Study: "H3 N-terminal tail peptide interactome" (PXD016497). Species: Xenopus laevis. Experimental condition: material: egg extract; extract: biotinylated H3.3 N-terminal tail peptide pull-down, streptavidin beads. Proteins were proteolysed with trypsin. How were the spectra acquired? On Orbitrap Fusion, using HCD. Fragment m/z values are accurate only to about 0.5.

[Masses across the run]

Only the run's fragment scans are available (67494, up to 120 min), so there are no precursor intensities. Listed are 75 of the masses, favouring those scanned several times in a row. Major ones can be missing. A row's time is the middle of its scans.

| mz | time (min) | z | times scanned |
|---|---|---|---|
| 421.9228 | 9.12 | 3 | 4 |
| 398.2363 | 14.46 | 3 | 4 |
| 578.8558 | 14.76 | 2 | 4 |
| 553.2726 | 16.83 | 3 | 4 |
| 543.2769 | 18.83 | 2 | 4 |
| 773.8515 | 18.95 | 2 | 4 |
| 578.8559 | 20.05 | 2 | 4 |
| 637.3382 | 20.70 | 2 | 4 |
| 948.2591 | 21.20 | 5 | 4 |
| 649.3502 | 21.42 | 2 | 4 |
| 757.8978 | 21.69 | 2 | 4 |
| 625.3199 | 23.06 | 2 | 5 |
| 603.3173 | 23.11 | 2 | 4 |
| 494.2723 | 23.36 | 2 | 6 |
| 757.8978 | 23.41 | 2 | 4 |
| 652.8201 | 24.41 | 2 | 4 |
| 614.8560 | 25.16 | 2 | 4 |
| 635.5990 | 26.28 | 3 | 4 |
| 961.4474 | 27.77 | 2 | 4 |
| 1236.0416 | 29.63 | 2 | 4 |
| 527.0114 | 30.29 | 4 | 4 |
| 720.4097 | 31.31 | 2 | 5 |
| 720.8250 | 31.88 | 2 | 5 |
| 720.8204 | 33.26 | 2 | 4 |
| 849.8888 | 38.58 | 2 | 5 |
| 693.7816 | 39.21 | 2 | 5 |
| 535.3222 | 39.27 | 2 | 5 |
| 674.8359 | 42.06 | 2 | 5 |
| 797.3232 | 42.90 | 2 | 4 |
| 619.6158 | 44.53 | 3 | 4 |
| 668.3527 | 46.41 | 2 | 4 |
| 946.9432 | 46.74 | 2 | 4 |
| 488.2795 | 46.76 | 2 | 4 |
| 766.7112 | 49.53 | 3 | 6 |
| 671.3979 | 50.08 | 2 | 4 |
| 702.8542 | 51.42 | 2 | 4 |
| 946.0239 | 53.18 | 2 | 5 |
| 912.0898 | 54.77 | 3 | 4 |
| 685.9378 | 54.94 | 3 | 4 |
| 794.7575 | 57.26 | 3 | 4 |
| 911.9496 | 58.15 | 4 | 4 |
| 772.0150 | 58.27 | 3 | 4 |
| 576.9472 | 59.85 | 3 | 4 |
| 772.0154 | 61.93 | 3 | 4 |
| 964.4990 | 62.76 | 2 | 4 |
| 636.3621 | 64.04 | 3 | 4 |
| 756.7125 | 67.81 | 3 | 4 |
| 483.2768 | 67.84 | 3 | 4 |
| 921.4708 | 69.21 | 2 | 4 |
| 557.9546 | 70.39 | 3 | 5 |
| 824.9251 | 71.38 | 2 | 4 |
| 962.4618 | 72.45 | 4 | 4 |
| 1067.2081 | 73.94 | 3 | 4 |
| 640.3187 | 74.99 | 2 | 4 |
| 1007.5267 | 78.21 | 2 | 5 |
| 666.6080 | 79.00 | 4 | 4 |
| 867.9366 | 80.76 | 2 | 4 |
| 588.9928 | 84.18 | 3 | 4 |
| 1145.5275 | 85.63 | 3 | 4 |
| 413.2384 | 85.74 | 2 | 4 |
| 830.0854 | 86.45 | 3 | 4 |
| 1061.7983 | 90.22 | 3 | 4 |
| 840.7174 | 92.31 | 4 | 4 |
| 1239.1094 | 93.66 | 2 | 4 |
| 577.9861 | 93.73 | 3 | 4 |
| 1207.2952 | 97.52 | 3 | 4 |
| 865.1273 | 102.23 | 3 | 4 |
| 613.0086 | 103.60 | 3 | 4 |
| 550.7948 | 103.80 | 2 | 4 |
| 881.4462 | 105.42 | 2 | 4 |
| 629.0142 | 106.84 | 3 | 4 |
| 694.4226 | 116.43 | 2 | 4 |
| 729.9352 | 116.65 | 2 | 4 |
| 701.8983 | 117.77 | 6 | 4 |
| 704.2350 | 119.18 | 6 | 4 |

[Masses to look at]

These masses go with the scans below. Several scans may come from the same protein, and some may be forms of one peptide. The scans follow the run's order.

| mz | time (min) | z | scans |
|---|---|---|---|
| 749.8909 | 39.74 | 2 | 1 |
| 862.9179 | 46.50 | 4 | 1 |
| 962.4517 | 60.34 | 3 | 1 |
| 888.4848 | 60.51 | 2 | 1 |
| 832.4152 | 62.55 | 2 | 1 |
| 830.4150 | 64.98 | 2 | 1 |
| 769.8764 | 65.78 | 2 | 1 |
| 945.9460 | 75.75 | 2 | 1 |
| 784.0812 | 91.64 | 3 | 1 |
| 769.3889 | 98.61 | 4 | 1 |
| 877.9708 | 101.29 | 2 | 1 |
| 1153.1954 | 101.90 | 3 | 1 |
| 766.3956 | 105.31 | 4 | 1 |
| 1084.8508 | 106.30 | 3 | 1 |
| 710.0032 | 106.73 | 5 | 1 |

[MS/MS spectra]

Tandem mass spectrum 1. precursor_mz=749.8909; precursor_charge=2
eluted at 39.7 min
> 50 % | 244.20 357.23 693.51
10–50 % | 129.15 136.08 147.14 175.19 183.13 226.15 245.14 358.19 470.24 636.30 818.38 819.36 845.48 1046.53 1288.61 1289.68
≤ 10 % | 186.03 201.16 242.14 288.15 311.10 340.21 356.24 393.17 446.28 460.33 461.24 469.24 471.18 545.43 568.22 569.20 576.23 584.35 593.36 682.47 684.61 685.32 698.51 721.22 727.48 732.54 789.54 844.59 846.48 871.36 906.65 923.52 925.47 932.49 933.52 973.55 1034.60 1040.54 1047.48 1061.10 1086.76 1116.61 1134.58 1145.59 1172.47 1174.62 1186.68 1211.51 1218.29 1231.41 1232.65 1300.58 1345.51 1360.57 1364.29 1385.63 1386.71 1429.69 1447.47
ID: LPGGQNNPQFSALR (confidence 99%)
From: E3 ubiquitin-protein ligase HUWE1 (LOC108704466, A0A8J1LIZ5)
Fragment assignments: y1 = 175.19 | a2 = 183.13 | y2 = 288.15 | y4 = 446.28 | y5-NH3 = 576.23 | y5 = 593.36 | y13^2+ = 693.51 | y6 = 721.22 | y7 = 818.38 | y7 isotope = 819.36 | y8 = 932.49 | y8 isotope = 933.52 | y9 = 1046.53 | y9 isotope = 1047.48 | y10 = 1174.62 | b12 = 1211.51 | y12 = 1288.61 | y12 isotope = 1289.68

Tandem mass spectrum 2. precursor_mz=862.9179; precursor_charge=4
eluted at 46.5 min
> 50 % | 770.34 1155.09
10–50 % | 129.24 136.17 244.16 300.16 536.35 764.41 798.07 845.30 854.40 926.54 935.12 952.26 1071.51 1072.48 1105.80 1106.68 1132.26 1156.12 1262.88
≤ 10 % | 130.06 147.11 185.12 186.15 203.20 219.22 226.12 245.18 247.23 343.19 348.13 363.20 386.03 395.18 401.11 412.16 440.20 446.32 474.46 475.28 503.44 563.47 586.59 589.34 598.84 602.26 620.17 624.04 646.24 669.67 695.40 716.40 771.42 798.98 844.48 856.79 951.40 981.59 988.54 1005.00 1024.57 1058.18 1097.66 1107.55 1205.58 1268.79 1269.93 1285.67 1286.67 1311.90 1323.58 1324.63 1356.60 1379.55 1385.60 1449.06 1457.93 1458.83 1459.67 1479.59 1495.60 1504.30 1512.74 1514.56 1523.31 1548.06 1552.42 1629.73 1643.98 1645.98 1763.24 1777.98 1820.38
ID: VFTSDSTATETPPSGTPQGETALTPEENREGIK selected as M+1 (confidence 50%); alternatively VFTSDSTATETPPSGTPQ[Deamidated]GETALTPEENREGIK (confidence 50%)
Deamidation and a 13C precursor both add about 1 Da.
From: E3 ubiquitin-protein ligase HUWE1 (LOC108704466, A0A8J1LIZ5)
Fragment assignments, assuming the first: y1 = 147.11 | a2 = 219.22 | b2 = 247.23 | y3-NH3 = 300.16 | b3 = 348.13 | y4 = 446.32 | y9^2+ = 536.35 | y5 = 602.26 | y17^3+ = 624.04 | y6 = 716.40 | y22^3+ = 770.34 | y7 = 845.30 | y17^2+ = 935.12 | y9 = 1071.51 | y9 isotope = 1072.48 | y21^2+ = 1105.80 | y11 = 1285.67 | y12 = 1356.60

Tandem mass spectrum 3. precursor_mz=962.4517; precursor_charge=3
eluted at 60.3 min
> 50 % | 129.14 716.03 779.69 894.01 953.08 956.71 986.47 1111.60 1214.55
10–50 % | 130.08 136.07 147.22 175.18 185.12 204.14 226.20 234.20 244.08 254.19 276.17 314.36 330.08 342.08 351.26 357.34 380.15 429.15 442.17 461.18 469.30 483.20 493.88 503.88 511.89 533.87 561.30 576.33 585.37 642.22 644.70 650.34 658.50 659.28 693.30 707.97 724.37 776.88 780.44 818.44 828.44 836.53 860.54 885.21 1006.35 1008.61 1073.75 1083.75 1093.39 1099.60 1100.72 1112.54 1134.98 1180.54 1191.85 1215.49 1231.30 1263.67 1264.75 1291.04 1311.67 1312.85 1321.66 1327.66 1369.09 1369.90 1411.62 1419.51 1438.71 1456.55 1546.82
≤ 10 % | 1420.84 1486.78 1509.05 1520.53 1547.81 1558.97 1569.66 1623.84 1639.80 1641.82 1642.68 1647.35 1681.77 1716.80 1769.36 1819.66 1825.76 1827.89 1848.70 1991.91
ID: STDRLPSAHTCFNQLDLPAYESYEK (confidence 99%)
From: E3 ubiquitin-protein ligase HUWE1 (LOC108704466, A0A8J1LIZ5)
Fragment assignments: y1-H2O = 129.14 | Y immonium = 136.07 | y1 = 147.22 | y2 = 276.17 | b4-H2O = 442.17 | b9^2+ = 483.20 | y8^2+ = 493.88 | b10^2+ = 533.87 | b11^2+ = 585.37 | b13^2+ = 716.03 | b14^2+ = 779.69 | y6 = 818.44 | b8 = 828.44 | b15^2+ = 836.53 | b16^2+ = 894.01 | p-H2O^3+ = 956.71 | y8 = 986.47 | y9 = 1099.60 | b21^2+ = 1180.54 | y10 = 1214.55 | y10 isotope = 1215.49 | y11 = 1327.66 | y12-NH3 = 1438.71 | y13 = 1569.66 | y14 = 1716.80 | y15 = 1819.66

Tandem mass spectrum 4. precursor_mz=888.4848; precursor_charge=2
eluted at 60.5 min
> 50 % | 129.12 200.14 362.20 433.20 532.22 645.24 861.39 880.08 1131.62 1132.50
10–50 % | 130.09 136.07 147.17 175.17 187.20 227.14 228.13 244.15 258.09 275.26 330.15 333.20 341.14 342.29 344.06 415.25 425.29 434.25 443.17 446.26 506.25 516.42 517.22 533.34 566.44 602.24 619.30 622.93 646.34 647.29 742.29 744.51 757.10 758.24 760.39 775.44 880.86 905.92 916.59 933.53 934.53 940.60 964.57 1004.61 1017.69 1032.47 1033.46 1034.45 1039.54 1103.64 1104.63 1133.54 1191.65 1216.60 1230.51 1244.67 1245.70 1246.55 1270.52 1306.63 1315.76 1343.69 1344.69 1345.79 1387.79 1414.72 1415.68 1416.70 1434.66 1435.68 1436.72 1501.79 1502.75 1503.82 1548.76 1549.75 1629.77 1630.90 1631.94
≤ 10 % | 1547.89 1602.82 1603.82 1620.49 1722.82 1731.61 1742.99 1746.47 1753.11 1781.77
ID: SRFDIAENVVIVASQK (confidence 99%)
From: E3 ubiquitin-protein ligase HUWE1 (LOC108704466, A0A8J1LIZ5)
Fragment assignments: y1-H2O = 129.12 | y1 = 147.17 | b2-NH3 = 227.14 | b2 = 244.15 | y2 = 275.26 | y3 = 362.20 | y4-H2O = 415.25 | y4 = 433.20 | y4 isotope = 434.25 | b4 = 506.25 | y5 = 532.22 | y5 isotope = 533.34 | b10^2+ = 566.44 | b5-NH3 = 602.24 | b5 = 619.30 | b11^2+ = 622.93 | y6 = 645.24 | y6 isotope = 646.34 | y7 = 744.51 | b8 = 933.53 | b8 isotope = 934.53 | y9-NH3 = 940.60 | b9 = 1032.47 | b9 isotope = 1033.46 | b10 = 1131.62 | b10 isotope = 1132.50 | b11 = 1244.67 | a12 = 1315.76 | b12 = 1343.69 | b13 = 1414.72 | b14 = 1501.79 | b15 = 1629.77 | b15 isotope = 1630.90

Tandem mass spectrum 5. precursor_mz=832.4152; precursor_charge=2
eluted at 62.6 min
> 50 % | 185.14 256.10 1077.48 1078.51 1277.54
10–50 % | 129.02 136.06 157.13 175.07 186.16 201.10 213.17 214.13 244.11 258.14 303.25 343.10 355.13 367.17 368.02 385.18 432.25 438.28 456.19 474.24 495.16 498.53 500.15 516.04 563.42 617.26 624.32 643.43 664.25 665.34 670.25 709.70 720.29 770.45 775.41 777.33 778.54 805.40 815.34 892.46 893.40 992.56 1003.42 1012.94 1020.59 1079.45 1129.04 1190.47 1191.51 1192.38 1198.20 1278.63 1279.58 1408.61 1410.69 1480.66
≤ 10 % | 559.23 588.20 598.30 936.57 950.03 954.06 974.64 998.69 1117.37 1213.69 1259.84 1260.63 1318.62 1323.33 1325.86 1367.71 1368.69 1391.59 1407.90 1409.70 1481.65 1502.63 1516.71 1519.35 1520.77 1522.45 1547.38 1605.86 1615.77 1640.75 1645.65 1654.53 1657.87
ID: AIAMSLGQDITMEQR (confidence 90%)
From: E3 ubiquitin-protein ligase HUWE1 (LOC108704466, A0A8J1LIZ5)
Fragment assignments: a2 = 157.13 | y1 = 175.07 | b2 = 185.14 | b3 = 256.10 | y2 = 303.25 | y3 = 432.25 | b5-H2O = 456.19 | b5 = 474.24 | a6 = 559.23 | y5 = 664.25 | y6 = 777.33 | y7 = 892.46 | y7 isotope = 893.40 | y8-NH3 = 1003.42 | y8 = 1020.59 | y9 = 1077.48 | y9 isotope = 1078.51 | y10 = 1190.47 | y10 isotope = 1191.51 | y11 = 1277.54 | y11 isotope = 1278.63 | y12-NH3 = 1391.59 | y12 = 1408.61 | y12 isotope = 1409.70

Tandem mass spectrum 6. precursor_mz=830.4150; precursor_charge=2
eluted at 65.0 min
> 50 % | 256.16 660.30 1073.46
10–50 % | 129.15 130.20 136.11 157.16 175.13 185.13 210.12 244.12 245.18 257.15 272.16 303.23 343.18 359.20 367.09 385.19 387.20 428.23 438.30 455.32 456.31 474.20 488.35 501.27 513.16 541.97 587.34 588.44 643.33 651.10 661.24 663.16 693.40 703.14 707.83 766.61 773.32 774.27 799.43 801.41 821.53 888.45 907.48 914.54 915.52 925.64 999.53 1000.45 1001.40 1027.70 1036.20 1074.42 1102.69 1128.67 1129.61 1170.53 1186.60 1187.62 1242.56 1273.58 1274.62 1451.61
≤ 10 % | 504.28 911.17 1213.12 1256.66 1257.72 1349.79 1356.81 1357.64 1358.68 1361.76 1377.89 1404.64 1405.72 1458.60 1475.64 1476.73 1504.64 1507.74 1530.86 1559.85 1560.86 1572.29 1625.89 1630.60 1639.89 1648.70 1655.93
ID: AIAMSLGQDIPMEQR (confidence 99%)
From: a variant or close relative of E3 ubiquitin-protein ligase HUWE1 (LOC108704466, A0A8J1LIZ5)
Fragment assignments: a2 or y1-H2O = 157.16 | y1 = 175.13 | b2 = 185.13 | b3 = 256.16 | y2 = 303.23 | a4 = 359.20 | b4 = 387.20 | b5-H2O = 456.31 | b5 = 474.20 | b6 = 587.34 | y5-NH3 = 643.33 | y5 = 660.30 | y5 isotope = 661.24 | y6 = 773.32 | y6 isotope = 774.27 | p-H2O^2+ = 821.53 | y7 = 888.45 | b10 = 1000.45 | y9 = 1073.46 | y9 isotope = 1074.42 | y10 = 1186.60 | y10 isotope = 1187.62 | y11-NH3 = 1256.66 | y11 = 1273.58 | y11 isotope = 1274.62 | b13 = 1357.64 | b13 isotope = 1358.68 | y12 = 1404.64 | y12 isotope = 1405.72 | y13-NH3 = 1458.60 | y13 = 1475.64 | y13 isotope = 1476.73

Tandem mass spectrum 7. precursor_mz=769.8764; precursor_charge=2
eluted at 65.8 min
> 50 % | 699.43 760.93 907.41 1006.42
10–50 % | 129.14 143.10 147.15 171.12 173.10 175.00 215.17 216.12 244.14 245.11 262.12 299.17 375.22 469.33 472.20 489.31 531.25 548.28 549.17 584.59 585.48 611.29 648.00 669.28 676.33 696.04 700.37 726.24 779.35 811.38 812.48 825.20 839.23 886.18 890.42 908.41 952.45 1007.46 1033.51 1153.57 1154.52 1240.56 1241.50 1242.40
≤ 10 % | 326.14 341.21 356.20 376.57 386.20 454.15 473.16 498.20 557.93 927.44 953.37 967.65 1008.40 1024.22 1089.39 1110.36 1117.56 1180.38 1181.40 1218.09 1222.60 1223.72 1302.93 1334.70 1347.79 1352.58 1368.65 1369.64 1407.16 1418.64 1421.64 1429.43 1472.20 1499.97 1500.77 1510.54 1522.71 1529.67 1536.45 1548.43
ID: GLQSFVQCQPFER (confidence 99%)
From: E3 ubiquitin-protein ligase HUWE1 (LOC108704466, A0A8J1LIZ5)
Fragment assignments: a2 = 143.10 | b2 = 171.12 | y1 = 175.00 | b3 = 299.17 | b4 = 386.20 | y7^2+ = 454.15 | y4-NH3 = 531.25 | y4 = 548.28 | y4 isotope = 549.17 | y5 = 676.33 | p-H2O^2+ = 760.93 | y6 = 779.35 | y7-NH3 = 890.42 | y7 = 907.41 | y7 isotope = 908.41 | y8 = 1006.42 | y8 isotope = 1007.46 | y9 = 1153.57 | y9 isotope = 1154.52 | y10-H2O = 1222.60 | y10-H2O isotope = 1223.72 | y10 = 1240.56 | y10 isotope = 1241.50 | y11 = 1368.65

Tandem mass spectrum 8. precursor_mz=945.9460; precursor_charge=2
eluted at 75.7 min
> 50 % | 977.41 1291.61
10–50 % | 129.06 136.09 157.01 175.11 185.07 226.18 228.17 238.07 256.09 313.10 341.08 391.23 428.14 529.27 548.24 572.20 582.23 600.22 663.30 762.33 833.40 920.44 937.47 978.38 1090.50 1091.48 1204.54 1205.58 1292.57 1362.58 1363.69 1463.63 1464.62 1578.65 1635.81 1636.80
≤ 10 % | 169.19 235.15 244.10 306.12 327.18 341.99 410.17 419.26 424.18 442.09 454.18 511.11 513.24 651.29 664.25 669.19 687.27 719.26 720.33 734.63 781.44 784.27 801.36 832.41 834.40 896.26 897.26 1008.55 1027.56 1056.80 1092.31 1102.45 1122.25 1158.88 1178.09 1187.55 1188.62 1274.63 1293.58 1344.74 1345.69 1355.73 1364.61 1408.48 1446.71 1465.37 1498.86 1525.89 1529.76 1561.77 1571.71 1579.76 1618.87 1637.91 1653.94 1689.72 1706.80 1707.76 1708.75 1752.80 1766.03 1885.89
ID: SPAGDTASNLGSAVDELMR (confidence 99%)
From: E3 ubiquitin-protein ligase HUWE1 (LOC108704466, A0A8J1LIZ5)
Fragment assignments: a2 = 157.01 | y1 = 175.11 | b2 = 185.07 | a3 = 228.17 | b3-H2O = 238.07 | b3 = 256.09 | y2 = 306.12 | b4 = 313.10 | b5-H2O = 410.17 | y3 = 419.26 | b5 = 428.14 | b6-H2O = 511.11 | b6 = 529.27 | y4 = 548.24 | a7 = 572.20 | b7-H2O = 582.23 | b7 = 600.22 | y5 = 663.30 | y5 isotope = 664.25 | b8-H2O = 669.19 | b8 = 687.27 | y6 = 762.33 | b9-NH3 = 784.27 | b9 = 801.36 | y7 = 833.40 | y7 isotope = 834.40 | y8 = 920.44 | y9 = 977.41 | y9 isotope = 978.38 | y10 = 1090.50 | y10 isotope = 1091.48 | y11-NH3 = 1187.55 | y11-NH3 isotope = 1188.62 | y11 = 1204.54 | y11 isotope = 1205.58 | y12-NH3 = 1274.63 | y12 = 1291.61 | y12 isotope = 1292.57 | y13-H2O = 1344.74 | y13-NH3 = 1345.69 | y13 = 1362.58 | y13 isotope = 1363.69 | y14-NH3 = 1446.71 | y14 = 1463.63 | y14 isotope = 1464.62 | y15-NH3 = 1561.77 | y15 = 1578.65 | y15 isotope = 1579.76 | y16 = 1635.81 | y16 isotope = 1636.80 | y17-NH3 = 1689.72 | y17 = 1706.80 | y17 isotope = 1707.76

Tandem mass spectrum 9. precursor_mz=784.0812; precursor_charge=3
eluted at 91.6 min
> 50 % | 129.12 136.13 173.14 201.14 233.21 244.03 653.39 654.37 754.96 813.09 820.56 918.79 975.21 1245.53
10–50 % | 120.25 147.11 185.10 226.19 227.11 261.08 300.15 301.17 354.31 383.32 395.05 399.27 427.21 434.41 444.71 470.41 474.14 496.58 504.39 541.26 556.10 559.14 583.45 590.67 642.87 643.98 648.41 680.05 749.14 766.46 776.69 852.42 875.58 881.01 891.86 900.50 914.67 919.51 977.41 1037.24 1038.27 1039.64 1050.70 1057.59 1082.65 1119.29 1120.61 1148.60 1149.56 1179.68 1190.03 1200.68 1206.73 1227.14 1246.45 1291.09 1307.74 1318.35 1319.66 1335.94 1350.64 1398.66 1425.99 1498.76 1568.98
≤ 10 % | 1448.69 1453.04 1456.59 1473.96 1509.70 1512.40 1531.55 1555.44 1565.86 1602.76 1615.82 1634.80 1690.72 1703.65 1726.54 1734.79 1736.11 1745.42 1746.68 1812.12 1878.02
ID: LSSIIDCTGTASYHGFLPVLVR selected as M+1 (confidence 99%)
From: E3 ubiquitin-protein ligase HUWE1 (LOC108704466, A0A8J1LIZ5)
Fragment assignments: F immonium = 120.25 | Y immonium = 136.13 | a2 = 173.14 | b2 = 201.14 | y5 = 583.45 | y12^2+ = 680.05 | y8 = 900.50 | y17^2+ = 918.79 | y18^2+ = 975.21 | b12 = 1149.56 | y10 = 1200.68 | y14-H2O = 1498.76

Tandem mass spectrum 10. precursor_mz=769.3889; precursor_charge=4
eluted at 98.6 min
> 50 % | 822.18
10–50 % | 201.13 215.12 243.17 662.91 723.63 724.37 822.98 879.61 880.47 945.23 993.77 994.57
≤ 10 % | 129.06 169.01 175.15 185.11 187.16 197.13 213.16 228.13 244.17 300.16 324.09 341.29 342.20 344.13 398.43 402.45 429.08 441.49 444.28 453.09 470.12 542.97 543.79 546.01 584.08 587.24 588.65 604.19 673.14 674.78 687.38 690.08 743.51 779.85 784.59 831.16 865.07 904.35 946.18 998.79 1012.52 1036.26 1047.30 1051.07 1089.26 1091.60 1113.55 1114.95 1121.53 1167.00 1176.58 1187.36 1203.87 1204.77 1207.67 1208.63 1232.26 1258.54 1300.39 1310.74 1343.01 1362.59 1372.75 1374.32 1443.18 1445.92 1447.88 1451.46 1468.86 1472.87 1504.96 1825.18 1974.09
ID: ELVQSTTSENPMDPVTFIQTLPSDLRR (confidence 99%)
From: E3 ubiquitin-protein ligase HUWE1 (LOC108704466, A0A8J1LIZ5)
Fragment assignments: y1 = 175.15 | a2 = 215.12 | b2 = 243.17 | b3 = 342.20 | y3 = 444.28 | b4 = 470.12 | y17^3+ = 662.91 | y12^2+ = 724.37 | y6 = 743.51 | y14^2+ = 822.18 | y15^2+ = 879.61 | y16^2+ = 945.23 | y17^2+ = 993.77 | b23^2+ = 1258.54

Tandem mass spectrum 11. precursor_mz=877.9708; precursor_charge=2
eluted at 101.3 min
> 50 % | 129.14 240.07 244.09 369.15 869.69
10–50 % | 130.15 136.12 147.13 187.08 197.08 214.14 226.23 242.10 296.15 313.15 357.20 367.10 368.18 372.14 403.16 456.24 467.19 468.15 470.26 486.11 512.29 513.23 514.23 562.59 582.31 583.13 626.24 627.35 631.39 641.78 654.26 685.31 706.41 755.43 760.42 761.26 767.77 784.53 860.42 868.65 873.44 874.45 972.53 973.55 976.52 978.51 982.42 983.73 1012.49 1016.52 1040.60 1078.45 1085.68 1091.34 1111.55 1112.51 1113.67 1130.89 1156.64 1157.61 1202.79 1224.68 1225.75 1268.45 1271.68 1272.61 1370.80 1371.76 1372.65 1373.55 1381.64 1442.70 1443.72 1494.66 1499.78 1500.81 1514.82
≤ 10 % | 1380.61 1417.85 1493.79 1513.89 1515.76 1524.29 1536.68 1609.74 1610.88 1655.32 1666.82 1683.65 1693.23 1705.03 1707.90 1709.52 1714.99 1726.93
ID: QLAAFLEGYYEIIPK (confidence 99%)
From: E3 ubiquitin-protein ligase HUWE1 (LOC108704466, A0A8J1LIZ5)
Fragment assignments: y1-H2O = 129.14 | Y immonium = 136.12 | y1 = 147.13 | a2 = 214.14 | b2 = 242.10 | y2 = 244.09 | b3-NH3 = 296.15 | b3 = 313.15 | y3 = 357.20 | b4-NH3 = 367.10 | y4 = 470.26 | b5-H2O = 513.23 | b5-NH3 = 514.23 | y5-NH3 = 582.31 | b6-H2O = 626.24 | b6-NH3 = 627.35 | b7-H2O = 755.43 | b9-NH3 = 976.52 | y8 = 982.42 | y9 = 1111.55 | b10 = 1156.64 | b10 isotope = 1157.61 | y10 = 1224.68 | y10 isotope = 1225.75 | b11-NH3 = 1268.45 | y11 = 1371.76 | y11 isotope = 1372.65 | b12-H2O = 1380.61 | b12-NH3 = 1381.64 | y12 = 1442.70 | y12 isotope = 1443.72 | b13-H2O = 1493.79 | b13-NH3 = 1494.66 | y13 = 1513.89 | y14-NH3 = 1609.74 | y14-NH3 isotope = 1610.88

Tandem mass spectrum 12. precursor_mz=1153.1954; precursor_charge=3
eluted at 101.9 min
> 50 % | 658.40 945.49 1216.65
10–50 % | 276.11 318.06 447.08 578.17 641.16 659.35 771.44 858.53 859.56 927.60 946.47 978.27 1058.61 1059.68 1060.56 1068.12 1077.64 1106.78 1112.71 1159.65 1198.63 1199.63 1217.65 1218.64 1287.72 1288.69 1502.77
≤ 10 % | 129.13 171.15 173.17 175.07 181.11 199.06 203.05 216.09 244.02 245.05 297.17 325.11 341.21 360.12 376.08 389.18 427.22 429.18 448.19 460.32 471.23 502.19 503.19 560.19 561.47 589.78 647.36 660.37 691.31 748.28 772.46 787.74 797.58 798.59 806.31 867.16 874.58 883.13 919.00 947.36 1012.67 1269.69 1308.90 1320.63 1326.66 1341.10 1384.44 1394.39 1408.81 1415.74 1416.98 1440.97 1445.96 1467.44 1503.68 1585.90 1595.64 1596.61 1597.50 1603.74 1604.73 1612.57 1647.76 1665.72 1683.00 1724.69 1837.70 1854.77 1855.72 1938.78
ID: SDDEMLDDFFHDQSTATSQAGTLSSIPTALTR (confidence 99%)
From: E3 ubiquitin-protein ligase HUWE1 (LOC108704466, A0A8J1LIZ5)
Fragment assignments: y1 = 175.07 | b2 = 203.05 | y2 = 276.11 | b3 = 318.06 | y3 = 389.18 | b4-H2O = 429.18 | b4 = 447.08 | y4 = 460.32 | b5-H2O = 560.19 | b5 = 578.17 | y6 = 658.40 | y6 isotope = 659.35 | b6 = 691.31 | y7 = 771.44 | y7 isotope = 772.46 | b7 = 806.31 | y8 = 858.53 | y8 isotope = 859.56 | b16-H2O^2+ = 919.00 | b16^2+ or y9-H2O = 927.60 | y9 = 945.49 | y9 isotope = 946.47 | b17^2+ = 978.27 | y10 = 1058.61 | y10 isotope = 1059.68 | y11 = 1159.65 | y12-H2O = 1198.63 | y12 = 1216.65 | y12 isotope = 1217.65 | y13 = 1287.72 | y13 isotope = 1288.69 | y25^2+ = 1326.66 | y26^2+ = 1384.44 | y14 = 1415.74 | b12 = 1467.44 | y15 = 1502.77 | y15 isotope = 1503.68 | b13 = 1595.64 | b13 isotope = 1596.61 | y16 = 1603.74 | y16 isotope = 1604.73 | b16-NH3 = 1837.70 | b16 = 1854.77 | b16 isotope = 1855.72

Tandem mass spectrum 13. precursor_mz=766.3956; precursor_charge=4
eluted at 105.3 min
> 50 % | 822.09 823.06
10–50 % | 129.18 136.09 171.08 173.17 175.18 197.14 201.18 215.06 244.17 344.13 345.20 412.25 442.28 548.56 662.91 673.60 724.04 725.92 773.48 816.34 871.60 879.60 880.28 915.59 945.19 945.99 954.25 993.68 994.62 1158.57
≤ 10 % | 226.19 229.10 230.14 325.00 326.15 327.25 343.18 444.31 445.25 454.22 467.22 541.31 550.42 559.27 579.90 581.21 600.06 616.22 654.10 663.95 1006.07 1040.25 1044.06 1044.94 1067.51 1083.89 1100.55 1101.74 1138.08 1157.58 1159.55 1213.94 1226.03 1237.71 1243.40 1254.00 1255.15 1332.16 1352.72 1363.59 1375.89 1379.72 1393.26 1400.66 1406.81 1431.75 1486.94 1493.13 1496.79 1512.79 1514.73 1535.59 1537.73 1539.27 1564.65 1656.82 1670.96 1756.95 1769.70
ID: ELTQSITSDTPMDPVTFIQTLPSDLRR selected as M+1 (confidence 98%)
From: a variant or close relative of E3 ubiquitin-protein ligase HUWE1 (LOC108704466, A0A8J1LIZ5)
Fragment assignments: y1 = 175.18 | a2 = 215.06 | b3-H2O = 326.15 | b3 = 344.13 | y3 = 444.31 | b4-H2O = 454.22 | b5-H2O or y4-H2O = 541.31 | y14^3+ = 548.56 | y10^2+ = 600.06 | y17^3+ = 662.91 | y11^2+ = 673.60 | y12^2+ = 724.04 | b7 or y13^2+ = 773.48 | y14^2+ = 822.09 | y15^2+ = 879.60 | y16^2+ = 945.19 | y17^2+ = 993.68 | y18^2+ or b19-H2O^2+ = 1044.06 | y9-H2O = 1067.51

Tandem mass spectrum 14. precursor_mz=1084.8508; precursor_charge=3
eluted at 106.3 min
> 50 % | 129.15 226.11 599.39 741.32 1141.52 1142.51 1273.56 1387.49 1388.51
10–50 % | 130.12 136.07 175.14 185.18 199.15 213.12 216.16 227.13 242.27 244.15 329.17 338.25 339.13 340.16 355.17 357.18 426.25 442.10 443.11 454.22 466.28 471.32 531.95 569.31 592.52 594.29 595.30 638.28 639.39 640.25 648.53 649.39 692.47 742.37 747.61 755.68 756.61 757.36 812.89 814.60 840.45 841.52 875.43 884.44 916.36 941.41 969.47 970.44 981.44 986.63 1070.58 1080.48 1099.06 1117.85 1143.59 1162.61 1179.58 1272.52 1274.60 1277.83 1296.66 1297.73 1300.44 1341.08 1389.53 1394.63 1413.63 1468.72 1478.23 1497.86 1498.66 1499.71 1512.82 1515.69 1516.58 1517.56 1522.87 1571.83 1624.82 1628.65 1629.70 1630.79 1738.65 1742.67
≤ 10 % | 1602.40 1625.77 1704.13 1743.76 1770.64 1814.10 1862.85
ID: SEPKPVGMNQEVSQILQDMGDEVFQQYR (confidence 99%)
From: E3 ubiquitin-protein ligase HUWE1 (LOC108704466, A0A8J1LIZ5)
Fragment assignments: Y immonium = 136.07 | y1 = 175.14 | b2-H2O = 199.15 | y2 = 338.25 | b4 = 442.10 | y3 = 466.28 | y4 = 594.29 | y4 isotope = 595.30 | b11^2+ = 599.39 | b6 = 638.28 | b13^2+ = 692.47 | y5 = 741.32 | y5 isotope = 742.37 | b14^2+ = 756.61 | b15^2+ = 812.89 | y6 = 840.45 | y7 = 969.47 | y9 = 1141.52 | b11-H2O = 1179.58 | y10 = 1272.52 | b12 = 1296.66 | y11 = 1387.49 | y11 isotope = 1388.51 | b25^2+ = 1394.63 | y12 = 1515.69 | y12 isotope = 1516.58 | b15 = 1624.82 | b15 isotope = 1625.77 | y13 = 1628.65

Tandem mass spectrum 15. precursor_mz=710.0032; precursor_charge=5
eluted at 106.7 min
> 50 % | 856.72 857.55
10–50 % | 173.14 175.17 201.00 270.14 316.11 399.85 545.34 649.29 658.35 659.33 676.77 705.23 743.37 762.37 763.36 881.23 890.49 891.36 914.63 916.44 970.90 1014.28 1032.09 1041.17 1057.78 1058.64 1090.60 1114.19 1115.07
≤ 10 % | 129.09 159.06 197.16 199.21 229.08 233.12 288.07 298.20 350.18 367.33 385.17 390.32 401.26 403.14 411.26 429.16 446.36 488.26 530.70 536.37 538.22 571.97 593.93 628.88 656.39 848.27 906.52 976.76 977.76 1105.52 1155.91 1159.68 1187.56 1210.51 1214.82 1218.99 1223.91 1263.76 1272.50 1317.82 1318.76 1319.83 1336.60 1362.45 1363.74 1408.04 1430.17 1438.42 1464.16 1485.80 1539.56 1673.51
ID: VLHEGLLQLDSILSSLDPLHRPIEAPGGSVLLR selected as M+1 (confidence 99%)
From: E3 ubiquitin-protein ligase HUWE1 (LOC108704466, A0A8J1LIZ5)
Fragment assignments: y1 = 175.17 | y3^2+ = 201.00 | y2-H2O = 270.14 | y2 = 288.07 | b3 = 350.18 | y8^2+ = 399.85 | y3 = 401.26 | b5 = 536.37 | b6 = 649.29 | y19^3+ = 676.77 | y21^3+ = 743.37 | b7 = 762.37 | y24^3+ or y16-NH3^2+ = 848.27 | y16^2+ = 856.72 | b8 = 890.49 | b8 isotope = 891.36 | y18^2+ = 970.90 | y19^2+ = 1014.28 | y20^2+ = 1057.78 | a10 = 1090.60 | y21^2+ = 1114.19 | b11-H2O = 1187.56 | b12 = 1318.76 | b12 isotope = 1319.83

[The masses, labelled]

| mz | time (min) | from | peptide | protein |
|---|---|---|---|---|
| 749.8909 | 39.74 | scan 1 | LPGGQNNPQFSALR | E3 ubiquitin-protein ligase HUWE1 (A0A8J1LIZ5) |
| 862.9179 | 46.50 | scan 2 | VFTSDSTATETPPSGTPQGETALTPEENREGIK selected as M+1 (uncertain) | E3 ubiquitin-protein ligase HUWE1 (A0A8J1LIZ5) |
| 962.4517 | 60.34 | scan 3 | STDRLPSAHTCFNQLDLPAYESYEK | E3 ubiquitin-protein ligase HUWE1 (A0A8J1LIZ5) |
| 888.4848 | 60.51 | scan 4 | SRFDIAENVVIVASQK | E3 ubiquitin-protein ligase HUWE1 (A0A8J1LIZ5) |
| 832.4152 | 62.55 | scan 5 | AIAMSLGQDITMEQR | E3 ubiquitin-protein ligase HUWE1 (A0A8J1LIZ5) |
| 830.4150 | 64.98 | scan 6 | AIAMSLGQDIPMEQR | a variant or close relative of E3 ubiquitin-protein ligase HUWE1 (A0A8J1LIZ5) |
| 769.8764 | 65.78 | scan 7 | GLQSFVQCQPFER | E3 ubiquitin-protein ligase HUWE1 (A0A8J1LIZ5) |
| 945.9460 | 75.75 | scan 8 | SPAGDTASNLGSAVDELMR | E3 ubiquitin-protein ligase HUWE1 (A0A8J1LIZ5) |
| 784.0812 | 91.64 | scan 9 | LSSIIDCTGTASYHGFLPVLVR selected as M+1 | E3 ubiquitin-protein ligase HUWE1 (A0A8J1LIZ5) |
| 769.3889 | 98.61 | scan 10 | ELVQSTTSENPMDPVTFIQTLPSDLRR | E3 ubiquitin-protein ligase HUWE1 (A0A8J1LIZ5) |
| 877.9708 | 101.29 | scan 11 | QLAAFLEGYYEIIPK | E3 ubiquitin-protein ligase HUWE1 (A0A8J1LIZ5) |
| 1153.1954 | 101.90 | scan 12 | SDDEMLDDFFHDQSTATSQAGTLSSIPTALTR | E3 ubiquitin-protein ligase HUWE1 (A0A8J1LIZ5) |
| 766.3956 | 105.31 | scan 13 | ELTQSITSDTPMDPVTFIQTLPSDLRR selected as M+1 | a variant or close relative of E3 ubiquitin-protein ligase HUWE1 (A0A8J1LIZ5) |
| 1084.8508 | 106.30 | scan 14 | SEPKPVGMNQEVSQILQDMGDEVFQQYR | E3 ubiquitin-protein ligase HUWE1 (A0A8J1LIZ5) |
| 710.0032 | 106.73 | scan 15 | VLHEGLLQLDSILSSLDPLHRPIEAPGGSVLLR selected as M+1 | E3 ubiquitin-protein ligase HUWE1 (A0A8J1LIZ5) |

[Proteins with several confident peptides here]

- Scans 1, 2, 3, 4, 5, 6, 7, 8, 9, 10, 11, 12, 13, 14 and 15: 15 peptides of E3 ubiquitin-protein ligase HUWE1 (LOC108704466, A0A8J1LIZ5) or of its close relatives.